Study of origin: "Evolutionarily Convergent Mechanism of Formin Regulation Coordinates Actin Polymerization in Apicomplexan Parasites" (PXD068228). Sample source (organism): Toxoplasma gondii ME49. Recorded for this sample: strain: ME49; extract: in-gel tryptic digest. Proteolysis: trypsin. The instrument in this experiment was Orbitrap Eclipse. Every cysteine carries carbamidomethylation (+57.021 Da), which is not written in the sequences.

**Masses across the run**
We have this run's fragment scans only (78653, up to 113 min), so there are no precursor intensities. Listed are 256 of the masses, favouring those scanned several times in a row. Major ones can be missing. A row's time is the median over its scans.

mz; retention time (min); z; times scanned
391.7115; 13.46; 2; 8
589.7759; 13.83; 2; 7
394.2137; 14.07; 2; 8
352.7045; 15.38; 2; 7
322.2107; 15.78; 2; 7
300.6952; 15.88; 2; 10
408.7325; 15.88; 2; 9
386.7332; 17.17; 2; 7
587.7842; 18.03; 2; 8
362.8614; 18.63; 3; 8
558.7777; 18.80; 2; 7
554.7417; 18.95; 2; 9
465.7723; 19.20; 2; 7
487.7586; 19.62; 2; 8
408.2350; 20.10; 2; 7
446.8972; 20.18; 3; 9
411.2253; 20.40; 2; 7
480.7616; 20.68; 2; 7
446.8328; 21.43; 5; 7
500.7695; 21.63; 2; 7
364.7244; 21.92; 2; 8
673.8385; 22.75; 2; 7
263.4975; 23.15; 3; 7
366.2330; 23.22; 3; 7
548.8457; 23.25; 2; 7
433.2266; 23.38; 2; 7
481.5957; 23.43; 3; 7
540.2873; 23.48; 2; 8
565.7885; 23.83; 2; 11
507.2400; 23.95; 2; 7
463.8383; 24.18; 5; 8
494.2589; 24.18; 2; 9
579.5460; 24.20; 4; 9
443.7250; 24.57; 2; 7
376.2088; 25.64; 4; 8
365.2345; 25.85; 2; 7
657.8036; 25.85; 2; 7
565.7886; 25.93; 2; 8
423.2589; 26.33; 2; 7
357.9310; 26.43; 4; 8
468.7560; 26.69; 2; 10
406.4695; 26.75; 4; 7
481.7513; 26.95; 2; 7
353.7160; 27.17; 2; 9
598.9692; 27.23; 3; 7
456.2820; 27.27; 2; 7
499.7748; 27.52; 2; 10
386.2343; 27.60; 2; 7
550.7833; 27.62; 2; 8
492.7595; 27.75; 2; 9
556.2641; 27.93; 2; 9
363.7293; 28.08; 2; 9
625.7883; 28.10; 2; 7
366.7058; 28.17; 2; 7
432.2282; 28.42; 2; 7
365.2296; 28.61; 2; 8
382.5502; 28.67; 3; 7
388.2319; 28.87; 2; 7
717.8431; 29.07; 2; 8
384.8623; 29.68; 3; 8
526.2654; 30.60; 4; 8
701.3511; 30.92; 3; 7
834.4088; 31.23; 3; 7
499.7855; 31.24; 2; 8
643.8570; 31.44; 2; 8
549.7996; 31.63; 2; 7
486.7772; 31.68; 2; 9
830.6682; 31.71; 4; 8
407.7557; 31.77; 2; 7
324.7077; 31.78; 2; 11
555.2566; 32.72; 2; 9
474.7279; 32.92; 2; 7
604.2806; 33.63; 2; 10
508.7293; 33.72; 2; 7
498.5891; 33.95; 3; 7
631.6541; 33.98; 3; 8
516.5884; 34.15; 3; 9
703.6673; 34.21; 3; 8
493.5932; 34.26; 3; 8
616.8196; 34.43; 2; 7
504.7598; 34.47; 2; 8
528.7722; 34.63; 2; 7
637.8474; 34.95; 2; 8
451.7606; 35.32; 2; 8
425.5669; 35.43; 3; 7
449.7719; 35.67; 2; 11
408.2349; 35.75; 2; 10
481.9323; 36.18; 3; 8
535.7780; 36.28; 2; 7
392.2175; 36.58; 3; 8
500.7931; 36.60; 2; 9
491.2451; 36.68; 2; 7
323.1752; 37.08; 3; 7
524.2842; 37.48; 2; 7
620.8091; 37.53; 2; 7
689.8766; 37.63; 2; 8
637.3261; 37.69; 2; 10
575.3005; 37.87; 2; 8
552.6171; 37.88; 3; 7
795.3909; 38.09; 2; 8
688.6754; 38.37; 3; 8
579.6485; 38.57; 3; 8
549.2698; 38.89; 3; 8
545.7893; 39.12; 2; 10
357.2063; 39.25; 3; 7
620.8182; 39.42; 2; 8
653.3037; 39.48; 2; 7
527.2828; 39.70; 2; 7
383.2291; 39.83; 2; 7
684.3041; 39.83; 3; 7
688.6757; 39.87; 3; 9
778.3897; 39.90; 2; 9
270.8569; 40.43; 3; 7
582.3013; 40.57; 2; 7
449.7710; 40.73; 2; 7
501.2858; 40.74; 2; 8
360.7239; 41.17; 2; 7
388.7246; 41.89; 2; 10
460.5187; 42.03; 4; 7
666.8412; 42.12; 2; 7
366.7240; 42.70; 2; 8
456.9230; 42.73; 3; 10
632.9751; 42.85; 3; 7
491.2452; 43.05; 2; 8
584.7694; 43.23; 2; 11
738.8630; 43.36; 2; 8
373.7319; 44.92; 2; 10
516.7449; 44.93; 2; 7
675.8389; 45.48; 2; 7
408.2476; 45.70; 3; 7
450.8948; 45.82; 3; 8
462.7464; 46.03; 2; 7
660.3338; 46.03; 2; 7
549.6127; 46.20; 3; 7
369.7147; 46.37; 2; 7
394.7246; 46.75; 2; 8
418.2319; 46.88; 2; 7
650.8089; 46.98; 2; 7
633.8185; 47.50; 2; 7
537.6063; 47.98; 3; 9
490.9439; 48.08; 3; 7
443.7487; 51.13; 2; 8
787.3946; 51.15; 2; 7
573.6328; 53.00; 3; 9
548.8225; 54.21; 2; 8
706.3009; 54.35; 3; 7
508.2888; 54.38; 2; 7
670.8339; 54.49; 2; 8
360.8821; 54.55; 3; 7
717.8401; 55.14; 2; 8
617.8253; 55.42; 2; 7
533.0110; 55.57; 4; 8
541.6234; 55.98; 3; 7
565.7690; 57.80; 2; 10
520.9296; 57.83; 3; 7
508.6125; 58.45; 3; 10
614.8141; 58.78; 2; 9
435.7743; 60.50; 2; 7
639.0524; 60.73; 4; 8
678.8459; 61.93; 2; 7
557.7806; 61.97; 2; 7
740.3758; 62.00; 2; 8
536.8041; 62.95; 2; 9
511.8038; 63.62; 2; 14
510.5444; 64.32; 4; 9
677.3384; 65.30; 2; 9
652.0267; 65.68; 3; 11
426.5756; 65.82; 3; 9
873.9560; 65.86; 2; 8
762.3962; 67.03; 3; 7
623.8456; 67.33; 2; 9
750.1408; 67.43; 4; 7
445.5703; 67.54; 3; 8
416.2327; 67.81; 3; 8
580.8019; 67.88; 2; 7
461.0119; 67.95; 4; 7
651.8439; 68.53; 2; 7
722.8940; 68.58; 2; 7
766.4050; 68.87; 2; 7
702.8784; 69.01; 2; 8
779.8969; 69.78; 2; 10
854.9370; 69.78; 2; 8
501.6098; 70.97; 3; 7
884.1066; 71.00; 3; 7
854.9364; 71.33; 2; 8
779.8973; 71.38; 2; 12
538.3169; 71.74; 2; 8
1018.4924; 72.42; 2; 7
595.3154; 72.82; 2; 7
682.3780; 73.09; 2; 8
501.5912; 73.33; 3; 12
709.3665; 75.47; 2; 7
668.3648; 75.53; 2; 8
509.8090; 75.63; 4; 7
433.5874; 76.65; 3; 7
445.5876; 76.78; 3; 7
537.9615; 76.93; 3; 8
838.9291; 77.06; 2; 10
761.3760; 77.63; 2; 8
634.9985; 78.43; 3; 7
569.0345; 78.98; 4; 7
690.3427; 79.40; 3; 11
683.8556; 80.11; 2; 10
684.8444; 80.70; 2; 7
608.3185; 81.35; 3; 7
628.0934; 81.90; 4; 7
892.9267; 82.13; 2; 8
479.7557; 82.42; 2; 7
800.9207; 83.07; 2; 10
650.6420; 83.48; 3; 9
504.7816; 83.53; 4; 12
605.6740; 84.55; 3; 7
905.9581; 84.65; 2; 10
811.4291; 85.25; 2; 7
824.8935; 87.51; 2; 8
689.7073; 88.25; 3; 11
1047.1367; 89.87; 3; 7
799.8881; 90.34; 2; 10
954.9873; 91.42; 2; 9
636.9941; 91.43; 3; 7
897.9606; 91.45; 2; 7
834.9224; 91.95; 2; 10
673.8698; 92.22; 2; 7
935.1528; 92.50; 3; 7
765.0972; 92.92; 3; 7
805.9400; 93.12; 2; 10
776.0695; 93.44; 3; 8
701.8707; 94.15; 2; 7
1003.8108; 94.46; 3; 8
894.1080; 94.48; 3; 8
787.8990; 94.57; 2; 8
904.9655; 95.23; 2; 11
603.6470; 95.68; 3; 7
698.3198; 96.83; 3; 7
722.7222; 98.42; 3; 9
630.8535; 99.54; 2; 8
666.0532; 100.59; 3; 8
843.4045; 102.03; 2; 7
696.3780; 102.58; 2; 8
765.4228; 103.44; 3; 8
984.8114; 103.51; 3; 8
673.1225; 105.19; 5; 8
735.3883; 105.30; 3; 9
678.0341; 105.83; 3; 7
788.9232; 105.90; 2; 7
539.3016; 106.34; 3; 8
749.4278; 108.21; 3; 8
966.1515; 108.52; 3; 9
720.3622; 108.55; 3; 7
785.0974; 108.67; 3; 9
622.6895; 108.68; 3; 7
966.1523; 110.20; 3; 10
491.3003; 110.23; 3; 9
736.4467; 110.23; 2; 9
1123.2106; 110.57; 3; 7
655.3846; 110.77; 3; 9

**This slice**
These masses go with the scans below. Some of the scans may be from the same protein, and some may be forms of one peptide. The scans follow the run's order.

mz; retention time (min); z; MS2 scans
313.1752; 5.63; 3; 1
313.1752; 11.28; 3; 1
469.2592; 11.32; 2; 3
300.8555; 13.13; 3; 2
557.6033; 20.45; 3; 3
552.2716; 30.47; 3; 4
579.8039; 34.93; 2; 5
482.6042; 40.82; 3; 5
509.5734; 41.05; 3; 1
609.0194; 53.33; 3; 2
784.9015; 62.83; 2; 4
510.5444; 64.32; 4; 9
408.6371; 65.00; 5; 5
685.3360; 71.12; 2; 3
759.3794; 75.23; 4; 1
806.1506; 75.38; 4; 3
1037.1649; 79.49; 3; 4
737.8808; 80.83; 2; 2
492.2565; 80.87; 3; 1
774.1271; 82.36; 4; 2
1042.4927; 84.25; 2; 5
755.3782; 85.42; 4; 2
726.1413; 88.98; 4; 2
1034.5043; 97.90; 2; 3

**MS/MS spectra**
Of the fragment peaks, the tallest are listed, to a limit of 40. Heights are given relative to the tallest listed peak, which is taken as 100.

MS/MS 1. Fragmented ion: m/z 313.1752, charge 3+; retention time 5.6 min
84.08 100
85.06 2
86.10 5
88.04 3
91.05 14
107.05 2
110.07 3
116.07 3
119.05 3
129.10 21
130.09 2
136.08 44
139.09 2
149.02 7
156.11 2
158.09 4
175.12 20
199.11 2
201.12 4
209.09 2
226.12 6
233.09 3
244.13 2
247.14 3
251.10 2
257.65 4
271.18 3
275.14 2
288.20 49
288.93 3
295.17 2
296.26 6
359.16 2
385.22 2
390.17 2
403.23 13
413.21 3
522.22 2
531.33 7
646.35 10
Potential peptides:
1. KYDKDLR, 99%
Source protein: Chaperonin protein BiP (TGME49_311720, A0A125YJG5)
Annotation:
| m/z | ion |
|---|---|
| 175.12 | y1 |
| 288.20 | y2 |
| 403.23 | y3 |
| 531.33 | y4 |
| 646.35 | y5 |
| 158.09 | y1-NH3 |
| 271.18 | y2-NH3 |
| 385.22 | y3-H2O |
| 257.65 | y4-NH3 2+ |
| 275.14 | b2-NH3 |
| 390.17 | b3-NH3 |
| 244.13 | int DK |
| 359.16 | int DKD |
| 522.22 | int YDKD |
| 84.08 | immonium K-NH3 |
| 86.10 | immonium L/I |
| 88.04 | immonium D |
| 136.08 | immonium Y |

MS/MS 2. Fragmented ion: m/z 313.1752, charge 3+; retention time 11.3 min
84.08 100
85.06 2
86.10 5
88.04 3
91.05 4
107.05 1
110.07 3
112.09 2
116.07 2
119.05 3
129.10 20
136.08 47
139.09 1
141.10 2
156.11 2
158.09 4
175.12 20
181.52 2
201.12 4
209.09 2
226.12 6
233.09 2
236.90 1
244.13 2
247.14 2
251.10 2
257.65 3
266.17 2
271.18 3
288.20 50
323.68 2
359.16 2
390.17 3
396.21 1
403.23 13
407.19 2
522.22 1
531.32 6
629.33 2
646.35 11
Same precursor as scan 1, but 6 min later. Shared peaks include that scan's y1, y2, y3, y4 and y5.
Potential peptides:
1. KYDKDLR, 99%
Source protein: Chaperonin protein BiP (TGME49_311720, A0A125YJG5)
Annotation:
| m/z | ion |
|---|---|
| 175.12 | y1 |
| 288.20 | y2 |
| 403.23 | y3 |
| 531.32 | y4 |
| 266.17 | y4 2+ |
| 646.35 | y5 |
| 323.68 | y5 2+ |
| 407.19 | b3 |
| 158.09 | y1-NH3 |
| 271.18 | y2-NH3 |
| 257.65 | y4-NH3 2+ |
| 629.33 | y5-NH3 |
| 396.21 | y6-H2O 2+ |
| 390.17 | b3-NH3 |
| 244.13 | int DK |
| 359.16 | int DKD |
| 522.22 | int YDKD |
| 84.08 | immonium K-NH3 |
| 86.10 | immonium L/I |
| 88.04 | immonium D |
| 112.09 | immonium R-NH3 |
| 136.08 | immonium Y |

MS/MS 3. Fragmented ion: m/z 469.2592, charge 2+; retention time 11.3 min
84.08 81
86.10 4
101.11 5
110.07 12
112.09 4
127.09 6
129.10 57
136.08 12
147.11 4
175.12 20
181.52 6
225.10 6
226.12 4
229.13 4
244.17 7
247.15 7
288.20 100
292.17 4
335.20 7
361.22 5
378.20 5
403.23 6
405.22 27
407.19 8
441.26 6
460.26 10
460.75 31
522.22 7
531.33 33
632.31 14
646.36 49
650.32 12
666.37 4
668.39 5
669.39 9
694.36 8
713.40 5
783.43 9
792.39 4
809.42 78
Same neutral mass as scan 1, at another charge, but 6 min later. The peaks in common include that scan's y1, y2, y3, y4 and y5.
Potential peptides:
1. KYDKDLR, 99%
Source protein: Chaperonin protein BiP (TGME49_311720, A0A125YJG5)
Annotation:
| m/z | ion |
|---|---|
| 175.12 | y1 |
| 288.20 | y2 |
| 403.23 | y3 |
| 531.33 | y4 |
| 646.36 | y5 |
| 809.42 | y6 |
| 292.17 | b2 |
| 407.19 | b3 |
| 650.32 | b5 |
| 792.39 | y6-NH3 |
| 632.31 | b5-H2O |
| 101.11 | a1 |
| 460.75 | p-NH3 2+ |
| 522.22 | int YDKD |
| 84.08 | immonium K-NH3 |
| 86.10 | immonium L/I |
| 112.09 | immonium R-NH3 |
| 136.08 | immonium Y |

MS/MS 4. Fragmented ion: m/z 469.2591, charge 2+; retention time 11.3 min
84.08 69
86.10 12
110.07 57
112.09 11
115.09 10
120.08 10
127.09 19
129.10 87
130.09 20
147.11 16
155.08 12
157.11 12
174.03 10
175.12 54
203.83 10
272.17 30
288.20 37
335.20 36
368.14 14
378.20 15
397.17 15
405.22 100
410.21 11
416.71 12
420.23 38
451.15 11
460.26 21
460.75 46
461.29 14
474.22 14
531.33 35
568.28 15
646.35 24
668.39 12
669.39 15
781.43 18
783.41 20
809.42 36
The same neutral mass as scan 1, at another charge, but 6 min later. Recurring here: that scan's y1, y2, y4 and y5.
Potential peptides:
1. KYDKDLR, 99%
Source protein: Chaperonin protein BiP (TGME49_311720, A0A125YJG5)
Annotation:
| m/z | ion |
|---|---|
| 175.12 | y1 |
| 288.20 | y2 |
| 531.33 | y4 |
| 646.35 | y5 |
| 809.42 | y6 |
| 157.11 | y1-H2O |
| 84.08 | immonium K-NH3 |
| 86.10 | immonium L/I |
| 112.09 | immonium R-NH3 |

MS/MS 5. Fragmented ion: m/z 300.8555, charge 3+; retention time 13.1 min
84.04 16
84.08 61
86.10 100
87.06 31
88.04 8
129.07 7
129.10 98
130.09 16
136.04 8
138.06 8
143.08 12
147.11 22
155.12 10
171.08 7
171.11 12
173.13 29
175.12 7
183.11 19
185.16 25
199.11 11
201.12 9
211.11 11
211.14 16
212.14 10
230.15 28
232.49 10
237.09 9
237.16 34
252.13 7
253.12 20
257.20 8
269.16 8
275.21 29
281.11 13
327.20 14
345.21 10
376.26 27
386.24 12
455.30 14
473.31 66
Potential peptides:
1. NTVIPTKK, 99%
Source protein: Chaperonin protein BiP (TGME49_311720, A0A125YJG5)
Annotation:
| m/z | ion |
|---|---|
| 147.11 | y1 |
| 275.21 | y2 |
| 376.26 | y3 |
| 473.31 | y4 |
| 237.16 | y4 2+ |
| 129.10 | y1-H2O |
| 130.09 | y1-NH3 |
| 257.20 | y2-H2O |
| 455.30 | y4-H2O |
| 87.06 | a1 |
| 327.20 | int PTK |
| 84.08 | immonium K-NH3 |
| 86.10 | immonium L/I |

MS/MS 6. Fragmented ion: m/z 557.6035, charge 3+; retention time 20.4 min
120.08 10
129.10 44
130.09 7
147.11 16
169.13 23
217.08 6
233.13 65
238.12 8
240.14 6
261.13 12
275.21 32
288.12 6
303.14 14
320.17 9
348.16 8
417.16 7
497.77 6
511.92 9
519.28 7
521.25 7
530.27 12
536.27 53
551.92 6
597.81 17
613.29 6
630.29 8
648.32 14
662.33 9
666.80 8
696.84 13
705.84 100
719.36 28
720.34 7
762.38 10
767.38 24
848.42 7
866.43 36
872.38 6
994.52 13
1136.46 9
Potential peptides:
1. M(ox)ISEAEKFAEEDKK, 99%
Source protein: Chaperonin protein BiP (TGME49_311720, A0A125YJG5)
Annotation:
| m/z | ion |
|---|---|
| 147.11 | y1 |
| 275.21 | y2 |
| 519.28 | y4 |
| 648.32 | y5 |
| 719.36 | y6 |
| 866.43 | y7 |
| 994.52 | y8 |
| 497.77 | y8 2+ |
| 597.81 | y10 2+ |
| 662.33 | y11 2+ |
| 705.84 | y12 2+ |
| 762.38 | y13 2+ |
| 261.13 | b2 |
| 348.16 | b3 |
| 129.10 | y1-H2O |
| 130.09 | y1-NH3 |
| 848.42 | y7-H2O |
| 696.84 | y12-H2O 2+ |
| 613.29 | b6-CH4SO |
| 233.13 | a2 |
| 536.27 | p-CH4SO 3+ |
| 551.92 | p-NH3 3+ |
| 217.08 | int SE |
| 288.12 | int SEA |
| 417.16 | int SEAE |
| 120.08 | immonium F |

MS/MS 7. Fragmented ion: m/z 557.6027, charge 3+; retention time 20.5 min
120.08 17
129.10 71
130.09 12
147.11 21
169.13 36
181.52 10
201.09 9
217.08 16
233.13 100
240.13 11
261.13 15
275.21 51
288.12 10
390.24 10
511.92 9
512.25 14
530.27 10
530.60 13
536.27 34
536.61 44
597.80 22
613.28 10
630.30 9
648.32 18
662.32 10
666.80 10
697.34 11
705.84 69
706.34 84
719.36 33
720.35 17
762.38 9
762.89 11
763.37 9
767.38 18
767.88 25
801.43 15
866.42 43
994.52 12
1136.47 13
The same precursor as scan 6 and at about the same time. The peaks in common include that scan's y5, y6, y7, y8, y10 2+, y11 2+, y12 2+ and y13 2+.
Potential peptides:
1. M(ox)ISEAEKFAEEDKK, 99%
Source protein: Chaperonin protein BiP (TGME49_311720, A0A125YJG5)
Annotation:
| m/z | ion |
|---|---|
| 147.11 | y1 |
| 275.21 | y2 |
| 390.24 | y3 |
| 648.32 | y5 |
| 719.36 | y6 |
| 866.42 | y7 |
| 994.52 | y8 |
| 597.80 | y10 2+ |
| 662.32 | y11 2+ |
| 705.84 | y12 2+ |
| 762.38 | y13 2+ |
| 261.13 | b2 |
| 129.10 | y1-H2O |
| 130.09 | y1-NH3 |
| 613.28 | b6-CH4SO |
| 233.13 | a2 |
| 536.27 | p-CH4SO 3+ |
| 201.09 | int EA |
| 217.08 | int SE |
| 288.12 | int SEA |
| 120.08 | immonium F |
| 536.61 | p-CH4SO 3+ iso1 |
| 706.34 | y12 2+ iso1 |
| 762.89 | y13 2+ iso1 |

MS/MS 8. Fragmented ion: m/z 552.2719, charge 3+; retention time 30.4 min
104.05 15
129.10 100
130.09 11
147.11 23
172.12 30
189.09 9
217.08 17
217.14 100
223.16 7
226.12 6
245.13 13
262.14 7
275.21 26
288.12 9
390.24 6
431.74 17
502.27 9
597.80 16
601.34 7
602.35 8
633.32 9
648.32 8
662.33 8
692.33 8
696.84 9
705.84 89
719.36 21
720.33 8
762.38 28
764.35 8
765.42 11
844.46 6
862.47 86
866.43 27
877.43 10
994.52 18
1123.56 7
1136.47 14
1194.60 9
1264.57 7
Against scan 7, the neutral mass is about 15.99 Da lighter. The peaks in common include that scan's y5, y6, y7, y8, y10 2+, y11 2+, y12 2+ and y13 2+. Moved by the same mass: scan 7's b2 to 245.13.
Potential peptides:
1. MISEAEKFAEEDKK, 99%
Source protein: Chaperonin protein BiP (TGME49_311720, A0A125YJG5)
Annotation:
| m/z | ion |
|---|---|
| 147.11 | y1 |
| 275.21 | y2 |
| 390.24 | y3 |
| 648.32 | y5 |
| 719.36 | y6 |
| 866.43 | y7 |
| 994.52 | y8 |
| 1123.56 | y9 |
| 1194.60 | y10 |
| 597.80 | y10 2+ |
| 662.33 | y11 2+ |
| 705.84 | y12 2+ |
| 762.38 | y13 2+ |
| 245.13 | b2 |
| 129.10 | y1-H2O |
| 130.09 | y1-NH3 |
| 696.84 | y12-H2O 2+ |
| 217.14 | a2 |
| 189.09 | int SE-CO |
| 217.08 | int SE |
| 288.12 | int SEA |
| 104.05 | immonium M |

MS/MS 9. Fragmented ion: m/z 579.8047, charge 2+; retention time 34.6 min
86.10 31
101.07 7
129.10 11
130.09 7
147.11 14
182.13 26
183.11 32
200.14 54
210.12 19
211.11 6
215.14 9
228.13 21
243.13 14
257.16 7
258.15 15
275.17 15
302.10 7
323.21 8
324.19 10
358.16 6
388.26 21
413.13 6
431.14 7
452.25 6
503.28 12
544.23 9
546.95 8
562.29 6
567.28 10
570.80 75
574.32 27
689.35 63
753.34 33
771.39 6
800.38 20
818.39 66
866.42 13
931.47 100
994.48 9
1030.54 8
Potential peptides:
1. QVLEDADLQK, 99%
Source protein: Chaperonin protein BiP (TGME49_311720, A0A125YJG5)
Annotation:
| m/z | ion |
|---|---|
| 147.11 | y1 |
| 275.17 | y2 |
| 388.26 | y3 |
| 503.28 | y4 |
| 574.32 | y5 |
| 689.35 | y6 |
| 818.39 | y7 |
| 931.47 | y8 |
| 1030.54 | y9 |
| 228.13 | b2 |
| 129.10 | y1-H2O |
| 130.09 | y1-NH3 |
| 257.16 | y2-H2O |
| 258.15 | y2-NH3 |
| 800.38 | y7-H2O |
| 210.12 | b2-H2O |
| 211.11 | b2-NH3 |
| 323.21 | b3-H2O |
| 324.19 | b3-NH3 |
| 452.25 | b4-H2O |
| 567.28 | b5-H2O |
| 753.34 | b7-H2O |
| 866.42 | b8-H2O |
| 994.48 | b9-H2O |
| 101.07 | a1 |
| 200.14 | a2 |
| 570.80 | p-H2O 2+ |
| 215.14 | int LE-CO |
| 243.13 | int LE |
| 302.10 | int DAD |
| 358.16 | int LED |
| 431.14 | int EDAD |
| 86.10 | immonium L/I |

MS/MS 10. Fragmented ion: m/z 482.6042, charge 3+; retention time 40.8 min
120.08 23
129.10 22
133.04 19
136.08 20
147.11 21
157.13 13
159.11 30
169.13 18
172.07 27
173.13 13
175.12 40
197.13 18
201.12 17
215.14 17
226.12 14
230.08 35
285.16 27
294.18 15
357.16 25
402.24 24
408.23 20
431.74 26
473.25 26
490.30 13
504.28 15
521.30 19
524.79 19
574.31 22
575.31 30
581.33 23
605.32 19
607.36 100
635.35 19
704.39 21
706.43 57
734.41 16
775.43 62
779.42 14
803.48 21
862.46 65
Potential peptides:
1. NGILSVSAVDKGTGK, 99%
Source protein: Chaperonin protein BiP (TGME49_311720, A0A125YJG5)
Annotation:
| m/z | ion |
|---|---|
| 147.11 | y1 |
| 490.30 | y5 |
| 605.32 | y6 |
| 704.39 | y7 |
| 775.43 | y8 |
| 862.46 | y9 |
| 431.74 | y9 2+ |
| 524.79 | y11 2+ |
| 581.33 | y12 2+ |
| 172.07 | b2 |
| 285.16 | b3 |
| 129.10 | y1-H2O |

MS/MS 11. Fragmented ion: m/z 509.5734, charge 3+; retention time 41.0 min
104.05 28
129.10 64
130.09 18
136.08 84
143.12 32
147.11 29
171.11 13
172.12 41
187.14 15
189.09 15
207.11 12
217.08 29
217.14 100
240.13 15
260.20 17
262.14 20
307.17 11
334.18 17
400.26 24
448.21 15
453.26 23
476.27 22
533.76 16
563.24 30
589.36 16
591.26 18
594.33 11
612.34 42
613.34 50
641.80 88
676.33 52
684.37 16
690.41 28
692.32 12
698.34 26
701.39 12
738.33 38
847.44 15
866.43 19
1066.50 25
Against scan 8, the neutral mass is about 128.10 Da lighter. Shared peaks include that scan's y1. Moved by the same mass: that scan's y3 to 262.14 (y2 here), y6 to 591.26 (y5 here), y7 to 738.33 (y6 here), y8 to 866.43 (y7 here), y10 to 1066.50 (y9 here).
Potential peptides:
1. MISEAEKFAEEDK, 99%
Source protein: Chaperonin protein BiP (TGME49_311720, A0A125YJG5)
Annotation:
| m/z | ion |
|---|---|
| 147.11 | y1 |
| 262.14 | y2 |
| 591.26 | y5 |
| 738.33 | y6 |
| 866.43 | y7 |
| 1066.50 | y9 |
| 533.76 | y9 2+ |
| 641.80 | y11 2+ |
| 698.34 | y12 2+ |
| 129.10 | y1-H2O |
| 130.09 | y1-NH3 |
| 217.14 | a2 |
| 104.05 | immonium M |

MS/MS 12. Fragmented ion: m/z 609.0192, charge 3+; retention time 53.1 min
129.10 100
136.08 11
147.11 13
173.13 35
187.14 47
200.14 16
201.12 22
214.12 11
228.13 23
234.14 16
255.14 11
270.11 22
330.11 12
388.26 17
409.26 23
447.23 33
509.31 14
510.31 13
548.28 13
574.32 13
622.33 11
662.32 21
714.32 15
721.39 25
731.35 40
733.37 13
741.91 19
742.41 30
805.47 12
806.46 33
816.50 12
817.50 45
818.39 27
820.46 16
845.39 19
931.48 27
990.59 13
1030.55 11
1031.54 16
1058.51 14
Compared with scan 9, this peptide measures about 666.44 Da heavier. The peaks in common include that scan's y1, y3, y5, y7, y8 and y9.
Potential peptides:
1. TLKPVKQVLEDADLQK, 90%
Source protein: Chaperonin protein BiP (TGME49_311720, A0A125YJG5)
Annotation:
| m/z | ion |
|---|---|
| 147.11 | y1 |
| 388.26 | y3 |
| 574.32 | y5 |
| 818.39 | y7 |
| 931.48 | y8 |
| 1030.55 | y9 |
| 741.91 | y13 2+ |
| 129.10 | y1-H2O |
| 187.14 | a2 |
| 742.41 | y13 2+ iso1 |

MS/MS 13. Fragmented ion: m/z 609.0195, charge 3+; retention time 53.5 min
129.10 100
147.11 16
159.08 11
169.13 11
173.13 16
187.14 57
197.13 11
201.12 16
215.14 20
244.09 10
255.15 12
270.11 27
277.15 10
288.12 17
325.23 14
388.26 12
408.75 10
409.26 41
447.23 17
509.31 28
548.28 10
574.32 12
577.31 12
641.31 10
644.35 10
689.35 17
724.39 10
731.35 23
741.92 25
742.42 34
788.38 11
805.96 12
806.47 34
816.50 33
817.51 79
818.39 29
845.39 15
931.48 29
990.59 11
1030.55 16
Same precursor as scan 12 and at about the same time. Shared peaks include scan 12's y1, y3, y5, y7, y8, y9 and y13 2+.
Potential peptides:
1. TLKPVKQVLEDADLQK, 99%
Source protein: Chaperonin protein BiP (TGME49_311720, A0A125YJG5)
Annotation:
| m/z | ion |
|---|---|
| 147.11 | y1 |
| 388.26 | y3 |
| 574.32 | y5 |
| 689.35 | y6 |
| 818.39 | y7 |
| 931.48 | y8 |
| 1030.55 | y9 |
| 741.92 | y13 2+ |
| 805.96 | y14 2+ |
| 215.14 | b2 |
| 129.10 | y1-H2O |
| 197.13 | b2-H2O |
| 325.23 | b3-H2O |
| 187.14 | a2 |
| 742.42 | y13 2+ iso1 |

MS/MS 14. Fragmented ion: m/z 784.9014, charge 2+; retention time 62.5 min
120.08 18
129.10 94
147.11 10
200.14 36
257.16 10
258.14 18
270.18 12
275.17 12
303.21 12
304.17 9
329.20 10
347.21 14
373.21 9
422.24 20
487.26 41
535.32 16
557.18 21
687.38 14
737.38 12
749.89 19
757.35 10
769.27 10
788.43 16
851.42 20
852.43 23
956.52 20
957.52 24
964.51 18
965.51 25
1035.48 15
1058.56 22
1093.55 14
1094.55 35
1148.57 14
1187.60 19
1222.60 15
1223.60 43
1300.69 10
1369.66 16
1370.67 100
Potential peptides:
1. AKFEELNSDLFQK, 99%
Source protein: Chaperonin protein BiP (TGME49_311720, A0A125YJG5)
Annotation:
| m/z | ion |
|---|---|
| 147.11 | y1 |
| 275.17 | y2 |
| 422.24 | y3 |
| 535.32 | y4 |
| 737.38 | y6 |
| 851.42 | y7 |
| 964.51 | y8 |
| 1093.55 | y9 |
| 1222.60 | y10 |
| 1369.66 | y11 |
| 200.14 | b2 |
| 347.21 | b3 |
| 129.10 | y1-H2O |
| 257.16 | y2-H2O |
| 258.14 | y2-NH3 |
| 329.20 | b3-H2O |
| 120.08 | immonium F |
Probable co-eluting peptide: GLVLEGADVNALDKR, charge 2, m/z 785.43; its peaks: b3 270.18, y2 303.21, y10 1058.56, y11 1187.60, y12 1300.69

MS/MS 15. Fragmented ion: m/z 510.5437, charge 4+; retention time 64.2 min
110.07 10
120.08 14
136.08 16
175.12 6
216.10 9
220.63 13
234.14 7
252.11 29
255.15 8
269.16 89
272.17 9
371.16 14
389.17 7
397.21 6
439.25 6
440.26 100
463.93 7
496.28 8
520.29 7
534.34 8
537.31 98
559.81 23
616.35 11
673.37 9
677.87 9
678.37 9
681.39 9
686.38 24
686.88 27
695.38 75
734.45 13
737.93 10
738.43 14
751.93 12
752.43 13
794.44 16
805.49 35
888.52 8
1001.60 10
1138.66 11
Potential peptides:
1. HNHLLGK(me3)FELTGIPPAPR, 80%
Source protein: Chaperonin protein BiP (TGME49_311720, A0A125YJG5), if the peptide is right
Annotation:
| m/z | ion |
|---|---|
| 175.12 | y1 |
| 272.17 | y2 |
| 440.26 | y4 |
| 220.63 | y4 2+ |
| 537.31 | y5 |
| 269.16 | y5 2+ |
| 252.11 | b2 |
| 389.17 | b3 |
| 559.81 | b9 2+ |
| 616.35 | b10 2+ |
| 695.38 | b12 2+ |
| 463.93 | b12 3+ |
| 751.93 | b13 2+ |
| 255.15 | y2-NH3 |
| 520.29 | y5-NH3 |
| 371.16 | b3-H2O |
| 686.38 | b12-H2O 2+ |
| 110.07 | immonium H |
| 120.08 | immonium F |
| 686.88 | b12-H2O 2+ iso1 |
| 752.43 | b13 2+ iso1 |

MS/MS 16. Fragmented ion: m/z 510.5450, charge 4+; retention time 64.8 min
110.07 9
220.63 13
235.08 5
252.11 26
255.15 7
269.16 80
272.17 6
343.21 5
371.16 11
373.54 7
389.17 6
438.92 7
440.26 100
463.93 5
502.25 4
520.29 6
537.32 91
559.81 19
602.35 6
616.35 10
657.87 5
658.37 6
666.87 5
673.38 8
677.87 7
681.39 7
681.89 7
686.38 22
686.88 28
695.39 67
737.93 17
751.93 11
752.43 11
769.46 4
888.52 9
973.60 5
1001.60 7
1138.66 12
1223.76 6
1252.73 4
Potential peptides:
1. HNHLLGK(me3)FELTGIPPAPR, 85%
Source protein: Chaperonin protein BiP (TGME49_311720, A0A125YJG5)
Annotation:
| m/z | ion |
|---|---|
| 272.17 | y2 |
| 343.21 | y3 |
| 440.26 | y4 |
| 220.63 | y4 2+ |
| 537.32 | y5 |
| 269.16 | y5 2+ |
| 769.46 | y14 2+ |
| 252.11 | b2 |
| 389.17 | b3 |
| 502.25 | b4 |
| 559.81 | b9 2+ |
| 373.54 | b9 3+ |
| 616.35 | b10 2+ |
| 666.87 | b11 2+ |
| 695.39 | b12 2+ |
| 463.93 | b12 3+ |
| 751.93 | b13 2+ |
| 255.15 | y2-NH3 |
| 520.29 | y5-NH3 |
| 235.08 | b2-NH3 |
| 371.16 | b3-H2O |
| 657.87 | b11-H2O 2+ |
| 686.38 | b12-H2O 2+ |
| 110.07 | immonium H |
| 658.37 | b11-H2O 2+ iso1 |
| 686.88 | b12-H2O 2+ iso1 |
| 752.43 | b13 2+ iso1 |

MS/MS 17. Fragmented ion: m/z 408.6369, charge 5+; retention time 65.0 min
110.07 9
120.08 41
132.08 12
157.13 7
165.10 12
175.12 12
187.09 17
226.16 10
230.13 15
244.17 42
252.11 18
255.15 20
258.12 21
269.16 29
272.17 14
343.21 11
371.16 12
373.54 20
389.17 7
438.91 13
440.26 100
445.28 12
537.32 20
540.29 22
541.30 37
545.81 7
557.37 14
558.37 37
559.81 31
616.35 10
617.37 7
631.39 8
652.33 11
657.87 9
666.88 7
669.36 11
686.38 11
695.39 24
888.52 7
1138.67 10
Same neutral mass as scan 16, at another charge and at about the same time. Shared peaks include that scan's b10 2+, b11 2+, b12 2+, y2, y3, y4, y5 and y5 2+.
Potential peptides:
1. HNHLLGK(me3)FELTGIPPAPR, 80%
Source protein: Chaperonin protein BiP (TGME49_311720, A0A125YJG5), if the peptide is right
Annotation:
| m/z | ion |
|---|---|
| 175.12 | y1 |
| 272.17 | y2 |
| 343.21 | y3 |
| 440.26 | y4 |
| 537.32 | y5 |
| 269.16 | y5 2+ |
| 252.11 | b2 |
| 389.17 | b3 |
| 559.81 | b9 2+ |
| 373.54 | b9 3+ |
| 616.35 | b10 2+ |
| 666.88 | b11 2+ |
| 695.39 | b12 2+ |
| 255.15 | y2-NH3 |
| 371.16 | b3-H2O |
| 657.87 | b11-H2O 2+ |
| 686.38 | b12-H2O 2+ |
| 110.07 | immonium H |
| 120.08 | immonium F |

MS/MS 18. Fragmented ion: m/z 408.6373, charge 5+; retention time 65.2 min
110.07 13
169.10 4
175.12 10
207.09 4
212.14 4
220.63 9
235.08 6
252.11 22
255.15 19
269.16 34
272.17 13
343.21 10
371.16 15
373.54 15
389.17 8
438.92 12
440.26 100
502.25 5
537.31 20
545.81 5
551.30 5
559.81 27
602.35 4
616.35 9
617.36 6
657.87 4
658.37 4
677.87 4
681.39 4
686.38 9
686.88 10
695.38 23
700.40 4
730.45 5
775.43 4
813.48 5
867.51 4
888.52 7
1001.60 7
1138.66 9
The same neutral mass as scan 16, at another charge and at about the same time. The peaks in common include that scan's b10 2+, b12 2+, y2, y3, y4, y4 2+, y5 and y5 2+.
Potential peptides:
1. HNHLLGK(me3)FELTGIPPAPR, 85%
Source protein: Chaperonin protein BiP (TGME49_311720, A0A125YJG5)
Annotation:
| m/z | ion |
|---|---|
| 175.12 | y1 |
| 272.17 | y2 |
| 343.21 | y3 |
| 440.26 | y4 |
| 220.63 | y4 2+ |
| 537.31 | y5 |
| 269.16 | y5 2+ |
| 252.11 | b2 |
| 389.17 | b3 |
| 502.25 | b4 |
| 559.81 | b9 2+ |
| 373.54 | b9 3+ |
| 616.35 | b10 2+ |
| 695.38 | b12 2+ |
| 255.15 | y2-NH3 |
| 235.08 | b2-NH3 |
| 371.16 | b3-H2O |
| 551.30 | b9-NH3 2+ |
| 657.87 | b11-H2O 2+ |
| 686.38 | b12-H2O 2+ |
| 686.88 | b12-NH3 2+ |
| 169.10 | int PA |
| 110.07 | immonium H |
| 658.37 | b11-H2O 2+ iso1 |

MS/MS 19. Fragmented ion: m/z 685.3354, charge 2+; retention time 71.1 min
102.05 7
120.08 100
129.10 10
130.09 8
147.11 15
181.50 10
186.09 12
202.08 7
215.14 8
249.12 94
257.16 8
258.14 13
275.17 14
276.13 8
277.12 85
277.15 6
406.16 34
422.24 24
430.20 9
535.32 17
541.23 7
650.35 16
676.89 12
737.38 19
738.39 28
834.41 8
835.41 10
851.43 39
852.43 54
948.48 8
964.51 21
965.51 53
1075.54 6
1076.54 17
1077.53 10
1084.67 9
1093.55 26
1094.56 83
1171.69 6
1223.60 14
Compared with scan 14, the neutral mass is about 199.13 Da lighter. Recurring here: scan 14's y1, y2, y3, y4, y6, y7, y8 and y9.
Potential peptides:
1. FEELNSDLFQK, 99%
Source protein: Chaperonin protein BiP (TGME49_311720, A0A125YJG5)
Annotation:
| m/z | ion |
|---|---|
| 147.11 | y1 |
| 275.17 | y2 |
| 422.24 | y3 |
| 535.32 | y4 |
| 650.35 | y5 |
| 737.38 | y6 |
| 851.43 | y7 |
| 964.51 | y8 |
| 1093.55 | y9 |
| 277.12 | b2 |
| 406.16 | b3 |
| 129.10 | y1-H2O |
| 130.09 | y1-NH3 |
| 257.16 | y2-H2O |
| 258.14 | y2-NH3 |
| 834.41 | y7-NH3 |
| 1075.54 | y9-H2O |
| 1076.54 | y9-NH3 |
| 249.12 | a2 |
| 202.08 | int NS |
| 276.13 | int FQ |
| 430.20 | int LNSD |
| 102.05 | immonium E |
| 120.08 | immonium F |

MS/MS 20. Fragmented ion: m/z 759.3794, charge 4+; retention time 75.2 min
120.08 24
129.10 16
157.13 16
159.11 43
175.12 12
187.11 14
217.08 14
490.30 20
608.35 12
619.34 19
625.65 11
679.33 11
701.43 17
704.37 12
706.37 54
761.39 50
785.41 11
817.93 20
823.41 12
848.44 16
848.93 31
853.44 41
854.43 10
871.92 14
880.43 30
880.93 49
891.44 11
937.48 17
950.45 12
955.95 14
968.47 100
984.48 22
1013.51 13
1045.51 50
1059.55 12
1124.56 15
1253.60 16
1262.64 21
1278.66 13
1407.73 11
Potential peptides:
1. ALSSQHQAKVEVENLM(ox)EGVDFSETLTR, 99%
Source protein: Chaperonin protein BiP (TGME49_311720, A0A125YJG5)
Annotation:
| m/z | ion |
|---|---|
| 175.12 | y1 |
| 490.30 | y4 |
| 619.34 | y5 |
| 706.37 | y6 |
| 853.44 | y7 |
| 968.47 | y8 |
| 1124.56 | y10 |
| 1253.60 | y11 |
| 823.41 | b8 |
| 1278.66 | b12 |
| 1407.73 | b13 |
| 704.37 | b13 2+ |
| 761.39 | b14 2+ |
| 817.93 | b15 2+ |
| 891.44 | b16 2+ |
| 955.95 | b17 2+ |
| 984.48 | b18 2+ |
| 950.45 | y8-H2O |
| 157.13 | a2 |
| 217.08 | int SE |
| 120.08 | immonium F |

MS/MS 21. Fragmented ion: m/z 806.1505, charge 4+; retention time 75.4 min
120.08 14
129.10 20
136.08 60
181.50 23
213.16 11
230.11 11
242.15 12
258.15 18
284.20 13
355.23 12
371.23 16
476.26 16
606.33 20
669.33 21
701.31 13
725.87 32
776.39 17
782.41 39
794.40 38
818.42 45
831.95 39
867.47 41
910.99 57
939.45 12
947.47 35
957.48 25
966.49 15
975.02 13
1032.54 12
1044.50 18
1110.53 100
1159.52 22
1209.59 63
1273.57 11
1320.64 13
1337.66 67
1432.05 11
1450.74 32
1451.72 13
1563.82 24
Potential peptides:
1. KTQTFSTYSDNQSAVLIQVYEGERPMTK, 99%
Source protein: Chaperonin protein BiP (TGME49_311720, A0A125YJG5)
Annotation:
| m/z | ion |
|---|---|
| 476.26 | y4 |
| 818.42 | y7 |
| 947.47 | y8 |
| 1110.53 | y9 |
| 1209.59 | y10 |
| 1337.66 | y11 |
| 669.33 | y11 2+ |
| 1450.74 | y12 |
| 725.87 | y12 2+ |
| 1563.82 | y13 |
| 782.41 | y13 2+ |
| 831.95 | y14 2+ |
| 867.47 | y15 2+ |
| 910.99 | y16 2+ |
| 975.02 | y17 2+ |
| 606.33 | b5 |
| 794.40 | b7 |
| 957.48 | b8 |
| 1044.50 | b9 |
| 1159.52 | b10 |
| 1273.57 | b11 |
| 701.31 | b12 2+ |
| 129.10 | y1-H2O |
| 1320.64 | y11-NH3 |
| 966.49 | y17-NH3 2+ |
| 776.39 | b7-H2O |
| 939.45 | b8-H2O |
| 213.16 | int VL |
| 230.11 | int TQ |
| 242.15 | int IQ |
| 258.15 | int SAV |
| 284.20 | int AVL |
| 355.23 | int LIQ |
| 371.23 | int SAVL |
| 120.08 | immonium F |
| 136.08 | immonium Y |

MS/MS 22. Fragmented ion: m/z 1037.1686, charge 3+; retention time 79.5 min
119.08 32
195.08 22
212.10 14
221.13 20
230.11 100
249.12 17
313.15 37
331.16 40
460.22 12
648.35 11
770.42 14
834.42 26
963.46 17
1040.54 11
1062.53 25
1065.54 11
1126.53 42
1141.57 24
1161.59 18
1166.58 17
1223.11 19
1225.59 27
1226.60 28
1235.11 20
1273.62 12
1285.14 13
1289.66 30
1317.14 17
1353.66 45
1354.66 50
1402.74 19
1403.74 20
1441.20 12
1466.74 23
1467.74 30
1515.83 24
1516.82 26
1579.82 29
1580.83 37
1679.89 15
Potential peptides:
1. TQTFSTYSDNQSAVLIQVYEGERPM(ox)TK, 90%
Source protein: Chaperonin protein BiP (TGME49_311720, A0A125YJG5)
Annotation:
| m/z | ion |
|---|---|
| 648.35 | y5 |
| 834.42 | y7 |
| 963.46 | y8 |
| 1126.53 | y9 |
| 1225.59 | y10 |
| 1353.66 | y11 |
| 1466.74 | y12 |
| 1579.82 | y13 |
| 230.11 | b2 |
| 331.16 | b3 |
| 770.42 | y7-CH4SO |
| 1062.53 | y9-CH4SO |
| 1161.59 | y10-CH4SO |
| 1289.66 | y11-CH4SO |
| 1402.74 | y12-CH4SO |
| 1515.83 | y13-CH4SO |
| 212.10 | b2-H2O |
| 313.15 | b3-H2O |
| 460.22 | b4-H2O |
| 221.13 | int TF-CO |
| 249.12 | int TF |
| 1226.60 | y10 iso1 |
| 1354.66 | y11 iso1 |
| 1403.74 | y12-CH4SO iso1 |
| 1467.74 | y12 iso1 |
| 1516.82 | y13-CH4SO iso1 |
| 1580.83 | y13 iso1 |

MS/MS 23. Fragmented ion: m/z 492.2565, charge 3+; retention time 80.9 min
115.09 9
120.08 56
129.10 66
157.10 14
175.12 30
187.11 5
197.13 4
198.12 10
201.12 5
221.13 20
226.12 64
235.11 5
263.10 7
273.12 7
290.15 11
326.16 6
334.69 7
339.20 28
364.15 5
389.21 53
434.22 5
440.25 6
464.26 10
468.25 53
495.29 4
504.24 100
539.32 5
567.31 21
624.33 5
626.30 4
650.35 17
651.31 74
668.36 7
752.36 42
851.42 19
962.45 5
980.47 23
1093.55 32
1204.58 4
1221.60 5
Potential peptides:
1. GVPQIEVTFDVDR, 99%
Source protein: Chaperonin protein BiP (TGME49_311720, A0A125YJG5)
Annotation:
| m/z | ion |
|---|---|
| 175.12 | y1 |
| 290.15 | y2 |
| 389.21 | y3 |
| 504.24 | y4 |
| 651.31 | y5 |
| 326.16 | y5 2+ |
| 752.36 | y6 |
| 851.42 | y7 |
| 980.47 | y8 |
| 1093.55 | y9 |
| 1221.60 | y10 |
| 157.10 | b2 |
| 495.29 | b5 |
| 624.33 | b6 |
| 273.12 | y2-NH3 |
| 962.45 | y8-H2O |
| 1204.58 | y10-NH3 |
| 129.10 | a2 |
| 197.13 | int VP |
| 198.12 | int PQ-CO |
| 201.12 | int VT |
| 226.12 | int PQ |
| 235.11 | int FD-CO |
| 263.10 | int FD |
| 339.20 | int PQI |
| 364.15 | int TFD |
| 468.25 | int PQIE |
| 567.31 | int PQIEV |
| 668.36 | int PQIEVT |
| 120.08 | immonium F |

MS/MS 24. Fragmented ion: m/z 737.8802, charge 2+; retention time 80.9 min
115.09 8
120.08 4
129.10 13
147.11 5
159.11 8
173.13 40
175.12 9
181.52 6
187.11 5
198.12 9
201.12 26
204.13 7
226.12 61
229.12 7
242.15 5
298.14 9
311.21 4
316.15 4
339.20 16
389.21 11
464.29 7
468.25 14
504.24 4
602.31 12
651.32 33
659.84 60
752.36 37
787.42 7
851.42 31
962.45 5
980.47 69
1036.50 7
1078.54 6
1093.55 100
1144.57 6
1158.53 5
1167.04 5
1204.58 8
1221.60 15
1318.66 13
Same neutral mass as scan 23, in a different charge state and at about the same time. Shared peaks include that scan's y1, y3, y4, y6, y7, y8, y9 and y10.
Potential peptides:
1. GVPQIEVTFDVDR, 99%
Source protein: Chaperonin protein BiP (TGME49_311720, A0A125YJG5)
Annotation:
| m/z | ion |
|---|---|
| 175.12 | y1 |
| 389.21 | y3 |
| 504.24 | y4 |
| 752.36 | y6 |
| 851.42 | y7 |
| 980.47 | y8 |
| 1093.55 | y9 |
| 1221.60 | y10 |
| 1318.66 | y11 |
| 659.84 | y11 2+ |
| 962.45 | y8-H2O |
| 1204.58 | y10-NH3 |
| 602.31 | y10-H2O 2+ |
| 129.10 | a2 |
| 173.13 | int VT-CO |
| 198.12 | int PQ-CO |
| 201.12 | int VT |
| 226.12 | int PQ |
| 229.12 | int EV |
| 242.15 | int QI |
| 339.20 | int PQI |
| 468.25 | int PQIE |
| 120.08 | immonium F |

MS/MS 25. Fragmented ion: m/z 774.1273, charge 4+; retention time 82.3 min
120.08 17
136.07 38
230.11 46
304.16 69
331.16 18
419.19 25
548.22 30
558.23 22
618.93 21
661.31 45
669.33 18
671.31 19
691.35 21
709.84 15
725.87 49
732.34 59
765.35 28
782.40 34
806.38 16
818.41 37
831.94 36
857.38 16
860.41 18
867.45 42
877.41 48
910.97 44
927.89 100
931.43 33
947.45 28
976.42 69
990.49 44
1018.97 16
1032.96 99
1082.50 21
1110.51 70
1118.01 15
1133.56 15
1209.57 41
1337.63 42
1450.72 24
Against scan 22, this peptide measures about 16.00 Da lighter. Recurring here: scan 22's b2 and b3. Moved by the same mass: scan 22's y7 to 818.41, y8 to 947.45, y9 to 1110.51, y10 to 1209.57, y11 to 1337.63.
Potential peptides:
1. TQTFSTYSDNQSAVLIQVYEGERPMTK, 90%
Source protein: Chaperonin protein BiP (TGME49_311720, A0A125YJG5)
Annotation:
| m/z | ion |
|---|---|
| 818.41 | y7 |
| 947.45 | y8 |
| 1110.51 | y9 |
| 1209.57 | y10 |
| 1337.63 | y11 |
| 669.33 | y11 2+ |
| 1450.72 | y12 |
| 725.87 | y12 2+ |
| 782.40 | y13 2+ |
| 831.94 | y14 2+ |
| 867.45 | y15 2+ |
| 910.97 | y16 2+ |
| 230.11 | b2 |
| 331.16 | b3 |
| 548.22 | b5-NH3 |
| 120.08 | immonium F |
| 136.07 | immonium Y |

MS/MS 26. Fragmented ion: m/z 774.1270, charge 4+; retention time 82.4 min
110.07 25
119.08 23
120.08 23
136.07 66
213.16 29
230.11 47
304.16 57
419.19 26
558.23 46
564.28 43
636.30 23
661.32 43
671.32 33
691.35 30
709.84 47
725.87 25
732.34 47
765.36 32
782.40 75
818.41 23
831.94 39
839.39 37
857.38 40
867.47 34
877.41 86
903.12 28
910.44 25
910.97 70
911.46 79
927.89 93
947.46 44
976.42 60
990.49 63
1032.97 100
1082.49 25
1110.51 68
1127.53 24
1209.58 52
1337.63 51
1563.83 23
The same precursor as scan 25 and at about the same time. The peaks in common include scan 25's y9, y10, y11, y12 2+, y13 2+, y14 2+, y15 2+ and y16 2+.
Potential peptides:
1. TQTFSTYSDNQSAVLIQVYEGERPMTK, 90%
Source protein: Chaperonin protein BiP (TGME49_311720, A0A125YJG5)
Annotation:
| m/z | ion |
|---|---|
| 818.41 | y7 |
| 947.46 | y8 |
| 1110.51 | y9 |
| 1209.58 | y10 |
| 1337.63 | y11 |
| 725.87 | y12 2+ |
| 1563.83 | y13 |
| 782.40 | y13 2+ |
| 831.94 | y14 2+ |
| 867.47 | y15 2+ |
| 910.97 | y16 2+ |
| 230.11 | b2 |
| 120.08 | immonium F |
| 136.07 | immonium Y |

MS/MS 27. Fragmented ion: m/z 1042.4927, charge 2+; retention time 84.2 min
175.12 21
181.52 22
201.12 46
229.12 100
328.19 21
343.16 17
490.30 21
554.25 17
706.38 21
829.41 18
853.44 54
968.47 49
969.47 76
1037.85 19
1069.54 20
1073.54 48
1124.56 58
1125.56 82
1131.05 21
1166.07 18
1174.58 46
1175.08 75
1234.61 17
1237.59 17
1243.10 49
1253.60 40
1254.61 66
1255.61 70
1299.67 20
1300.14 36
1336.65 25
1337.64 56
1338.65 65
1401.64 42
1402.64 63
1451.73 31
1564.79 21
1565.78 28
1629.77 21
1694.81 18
Against scan 20, the neutral mass is about 950.52 Da lighter. The peaks in common include that scan's y1, y4, y7, y8, y10 and y11.
Potential peptides:
1. VEVENLM(ox)EGVDFSETLTR, 99%
Source protein: Chaperonin protein BiP (TGME49_311720, A0A125YJG5)
Annotation:
| m/z | ion |
|---|---|
| 175.12 | y1 |
| 490.30 | y4 |
| 853.44 | y7 |
| 968.47 | y8 |
| 1124.56 | y10 |
| 1253.60 | y11 |
| 229.12 | b2 |
| 328.19 | b3 |
| 554.25 | b5-NH3 |
| 201.12 | a2 |
| 343.16 | int VEN |

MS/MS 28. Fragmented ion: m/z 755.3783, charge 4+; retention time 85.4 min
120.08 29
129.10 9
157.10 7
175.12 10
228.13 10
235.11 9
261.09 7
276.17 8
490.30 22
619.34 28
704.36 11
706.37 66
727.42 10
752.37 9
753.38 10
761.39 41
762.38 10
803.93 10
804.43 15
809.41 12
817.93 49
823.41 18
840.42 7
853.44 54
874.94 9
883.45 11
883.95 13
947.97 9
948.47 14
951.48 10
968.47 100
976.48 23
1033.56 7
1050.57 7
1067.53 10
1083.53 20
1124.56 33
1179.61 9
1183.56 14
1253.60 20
Relative to scan 20, the neutral mass is about 16.00 Da lighter. Recurring here: scan 20's y1, y4, y5, y6, y7, y8, y10 and y11. Moved by the same mass, divided by the ion's charge: that scan's b16 2+ to 883.45, b17 2+ to 947.97, b18 2+ to 976.48.
Potential peptides:
1. ALSSQHQAKVEVENLMEGVDFSETLTR, 99%
Source protein: Chaperonin protein BiP (TGME49_311720, A0A125YJG5)
Annotation:
| m/z | ion |
|---|---|
| 175.12 | y1 |
| 276.17 | y2 |
| 490.30 | y4 |
| 619.34 | y5 |
| 706.37 | y6 |
| 853.44 | y7 |
| 968.47 | y8 |
| 1067.53 | y9 |
| 1124.56 | y10 |
| 1253.60 | y11 |
| 752.37 | b7 |
| 823.41 | b8 |
| 1050.57 | b10 |
| 1179.61 | b11 |
| 704.36 | b13 2+ |
| 761.39 | b14 2+ |
| 817.93 | b15 2+ |
| 883.45 | b16 2+ |
| 947.97 | b17 2+ |
| 976.48 | b18 2+ |
| 1083.53 | b20 2+ |
| 809.41 | b15-NH3 2+ |
| 874.94 | b16-NH3 2+ |
| 129.10 | int GV-CO |
| 157.10 | int GV |
| 228.13 | int NL |
| 235.11 | int FS |
| 261.09 | int ME |
| 120.08 | immonium F |
| 883.95 | b16 2+ iso1 |
| 948.47 | b17 2+ iso1 |

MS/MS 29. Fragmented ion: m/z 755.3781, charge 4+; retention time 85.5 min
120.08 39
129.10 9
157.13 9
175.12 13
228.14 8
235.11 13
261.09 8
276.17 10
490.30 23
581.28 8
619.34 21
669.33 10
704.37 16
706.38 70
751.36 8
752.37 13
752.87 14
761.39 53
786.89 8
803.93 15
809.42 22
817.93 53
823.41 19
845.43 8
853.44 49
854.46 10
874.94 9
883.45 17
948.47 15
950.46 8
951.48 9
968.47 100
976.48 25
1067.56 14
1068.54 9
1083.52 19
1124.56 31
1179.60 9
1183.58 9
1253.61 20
Same precursor as scan 28 and at about the same time. Shared peaks include that scan's y2, y4, y5, y6, y7, y8, y10 and y11.
Potential peptides:
1. ALSSQHQAKVEVENLMEGVDFSETLTR, 99%
Source protein: Chaperonin protein BiP (TGME49_311720, A0A125YJG5)
Annotation:
| m/z | ion |
|---|---|
| 175.12 | y1 |
| 276.17 | y2 |
| 490.30 | y4 |
| 619.34 | y5 |
| 706.38 | y6 |
| 853.44 | y7 |
| 968.47 | y8 |
| 1124.56 | y10 |
| 1253.61 | y11 |
| 752.37 | b7 |
| 823.41 | b8 |
| 1179.60 | b11 |
| 704.37 | b13 2+ |
| 761.39 | b14 2+ |
| 817.93 | b15 2+ |
| 883.45 | b16 2+ |
| 976.48 | b18 2+ |
| 1083.52 | b20 2+ |
| 950.46 | y8-H2O |
| 752.87 | b14-NH3 2+ |
| 809.42 | b15-NH3 2+ |
| 874.94 | b16-NH3 2+ |
| 157.13 | a2 |
| 228.14 | int NL |
| 261.09 | int ME |
| 120.08 | immonium F |

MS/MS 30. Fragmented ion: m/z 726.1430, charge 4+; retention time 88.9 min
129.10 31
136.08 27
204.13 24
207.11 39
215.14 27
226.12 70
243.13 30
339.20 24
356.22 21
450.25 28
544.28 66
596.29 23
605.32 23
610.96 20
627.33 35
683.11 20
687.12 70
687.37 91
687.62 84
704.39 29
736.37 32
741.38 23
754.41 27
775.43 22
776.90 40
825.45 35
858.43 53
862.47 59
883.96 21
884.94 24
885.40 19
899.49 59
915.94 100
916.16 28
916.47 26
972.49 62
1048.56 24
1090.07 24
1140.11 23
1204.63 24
Relative to scan 10, the neutral mass is about 1455.75 Da heavier. Shared peaks include scan 10's y6, y7, y8 and y9.
Potential peptides:
1. GVPQIEVTFDVDRNGILSVSAVDKGTGK, 90%
Source protein: Chaperonin protein BiP (TGME49_311720, A0A125YJG5)
Annotation:
| m/z | ion |
|---|---|
| 204.13 | y2 |
| 605.32 | y6 |
| 704.39 | y7 |
| 775.43 | y8 |
| 862.47 | y9 |
| 1048.56 | y11 |
| 1090.07 | y21 2+ |
| 687.12 | y26 4+ |
| 687.37 | y7-NH3 |
| 776.90 | b14-H2O 2+ |
| 1140.11 | b22-H2O 2+ |
| 129.10 | a2 |
| 339.20 | int PQI |

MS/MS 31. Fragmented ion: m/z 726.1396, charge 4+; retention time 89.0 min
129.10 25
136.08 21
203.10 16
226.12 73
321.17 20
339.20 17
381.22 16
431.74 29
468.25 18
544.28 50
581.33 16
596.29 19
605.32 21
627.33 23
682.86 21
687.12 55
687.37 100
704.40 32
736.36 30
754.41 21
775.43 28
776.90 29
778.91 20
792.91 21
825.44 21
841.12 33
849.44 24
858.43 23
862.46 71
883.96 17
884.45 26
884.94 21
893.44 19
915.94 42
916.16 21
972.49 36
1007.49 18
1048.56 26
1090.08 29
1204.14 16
Same precursor as scan 30 and at about the same time. Recurring here: scan 30's y6, y7, y8, y9, y11, y21 2+ and y26 4+.
Potential peptides:
1. GVPQIEVTFDVDRNGILSVSAVDKGTGK, 90%
Source protein: Chaperonin protein BiP (TGME49_311720, A0A125YJG5)
Annotation:
| m/z | ion |
|---|---|
| 605.32 | y6 |
| 704.40 | y7 |
| 775.43 | y8 |
| 862.46 | y9 |
| 431.74 | y9 2+ |
| 1048.56 | y11 |
| 581.33 | y12 2+ |
| 1090.08 | y21 2+ |
| 1204.14 | y23 2+ |
| 687.12 | y26 4+ |
| 687.37 | y7-NH3 |
| 776.90 | b14-H2O 2+ |
| 129.10 | a2 |
| 339.20 | int PQI |
| 468.25 | int PQIE |

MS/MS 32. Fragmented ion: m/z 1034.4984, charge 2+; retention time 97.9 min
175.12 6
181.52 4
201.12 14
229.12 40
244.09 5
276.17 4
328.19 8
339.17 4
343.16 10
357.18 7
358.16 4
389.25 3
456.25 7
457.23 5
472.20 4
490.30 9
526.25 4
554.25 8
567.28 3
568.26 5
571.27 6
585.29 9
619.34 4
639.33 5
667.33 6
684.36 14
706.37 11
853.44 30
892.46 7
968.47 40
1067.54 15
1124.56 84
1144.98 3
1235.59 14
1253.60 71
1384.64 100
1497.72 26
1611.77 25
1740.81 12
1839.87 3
Compared with scan 27, this peptide measures about 15.99 Da lighter. Shared peaks include that scan's b2, b3, y1, y4, y7, y8, y10 and y11.
Potential peptides:
1. VEVENLMEGVDFSETLTR, 99%
Source protein: Chaperonin protein BiP (TGME49_311720, A0A125YJG5)
Annotation:
| m/z | ion |
|---|---|
| 175.12 | y1 |
| 276.17 | y2 |
| 389.25 | y3 |
| 490.30 | y4 |
| 619.34 | y5 |
| 706.37 | y6 |
| 853.44 | y7 |
| 968.47 | y8 |
| 1067.54 | y9 |
| 1124.56 | y10 |
| 1253.60 | y11 |
| 1384.64 | y12 |
| 1497.72 | y13 |
| 1611.77 | y14 |
| 1740.81 | y15 |
| 1839.87 | y16 |
| 229.12 | b2 |
| 328.19 | b3 |
| 457.23 | b4 |
| 571.27 | b5 |
| 684.36 | b6 |
| 1235.59 | y11-H2O |
| 554.25 | b5-NH3 |
| 667.33 | b6-NH3 |
| 201.12 | a2 |
| 244.09 | int EN |
| 339.17 | int ENL-H2O |
| 343.16 | int VEN |
| 357.18 | int ENL |
| 358.16 | int EVE |
| 456.25 | int VENL |
| 472.20 | int EVEN |

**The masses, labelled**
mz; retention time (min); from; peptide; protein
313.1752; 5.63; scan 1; KYDKDLR; Chaperonin protein BiP (A0A125YJG5)
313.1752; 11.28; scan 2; KYDKDLR; Chaperonin protein BiP (A0A125YJG5)
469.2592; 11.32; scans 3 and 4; KYDKDLR; Chaperonin protein BiP (A0A125YJG5)
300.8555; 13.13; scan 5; NTVIPTKK; Chaperonin protein BiP (A0A125YJG5)
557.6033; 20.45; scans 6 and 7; M(ox)ISEAEKFAEEDKK; Chaperonin protein BiP (A0A125YJG5)
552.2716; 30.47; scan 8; MISEAEKFAEEDKK; Chaperonin protein BiP (A0A125YJG5)
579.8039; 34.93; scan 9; QVLEDADLQK; Chaperonin protein BiP (A0A125YJG5)
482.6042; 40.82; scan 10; NGILSVSAVDKGTGK; Chaperonin protein BiP (A0A125YJG5)
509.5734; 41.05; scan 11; MISEAEKFAEEDK; Chaperonin protein BiP (A0A125YJG5)
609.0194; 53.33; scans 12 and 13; TLKPVKQVLEDADLQK; Chaperonin protein BiP (A0A125YJG5)
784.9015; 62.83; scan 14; AKFEELNSDLFQK; Chaperonin protein BiP (A0A125YJG5)
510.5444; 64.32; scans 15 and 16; HNHLLGK(me3)FELTGIPPAPR; Chaperonin protein BiP (A0A125YJG5)
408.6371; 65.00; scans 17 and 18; HNHLLGK(me3)FELTGIPPAPR; Chaperonin protein BiP (A0A125YJG5)
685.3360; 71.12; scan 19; FEELNSDLFQK; Chaperonin protein BiP (A0A125YJG5)
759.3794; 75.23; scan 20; ALSSQHQAKVEVENLM(ox)EGVDFSETLTR; Chaperonin protein BiP (A0A125YJG5)
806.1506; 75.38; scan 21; KTQTFSTYSDNQSAVLIQVYEGERPMTK; Chaperonin protein BiP (A0A125YJG5)
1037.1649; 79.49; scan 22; TQTFSTYSDNQSAVLIQVYEGERPM(ox)TK; Chaperonin protein BiP (A0A125YJG5)
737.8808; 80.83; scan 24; GVPQIEVTFDVDR; Chaperonin protein BiP (A0A125YJG5)
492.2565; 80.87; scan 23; GVPQIEVTFDVDR; Chaperonin protein BiP (A0A125YJG5)
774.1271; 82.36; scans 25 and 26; TQTFSTYSDNQSAVLIQVYEGERPMTK; Chaperonin protein BiP (A0A125YJG5)
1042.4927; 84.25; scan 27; VEVENLM(ox)EGVDFSETLTR; Chaperonin protein BiP (A0A125YJG5)
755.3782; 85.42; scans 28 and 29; ALSSQHQAKVEVENLMEGVDFSETLTR; Chaperonin protein BiP (A0A125YJG5)
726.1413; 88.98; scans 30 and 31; GVPQIEVTFDVDRNGILSVSAVDKGTGK; Chaperonin protein BiP (A0A125YJG5)
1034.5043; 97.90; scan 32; VEVENLMEGVDFSETLTR; Chaperonin protein BiP (A0A125YJG5)

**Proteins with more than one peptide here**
- Scans 1, 2, 3, 4, 5, 6, 7, 8, 9, 10, 11, 12, 13, 14, 16, 18, 19, 20, 21, 22, 23, 24, 25, 26, 27, 28, 29, 30, 31 and 32: 16 peptides of Chaperonin protein BiP (TGME49_311720, A0A125YJG5). These scans cover residues 281-287, 306-361, 447-527 and 548-561 of its 668 residues. Scans 15 and 17 may belong here too.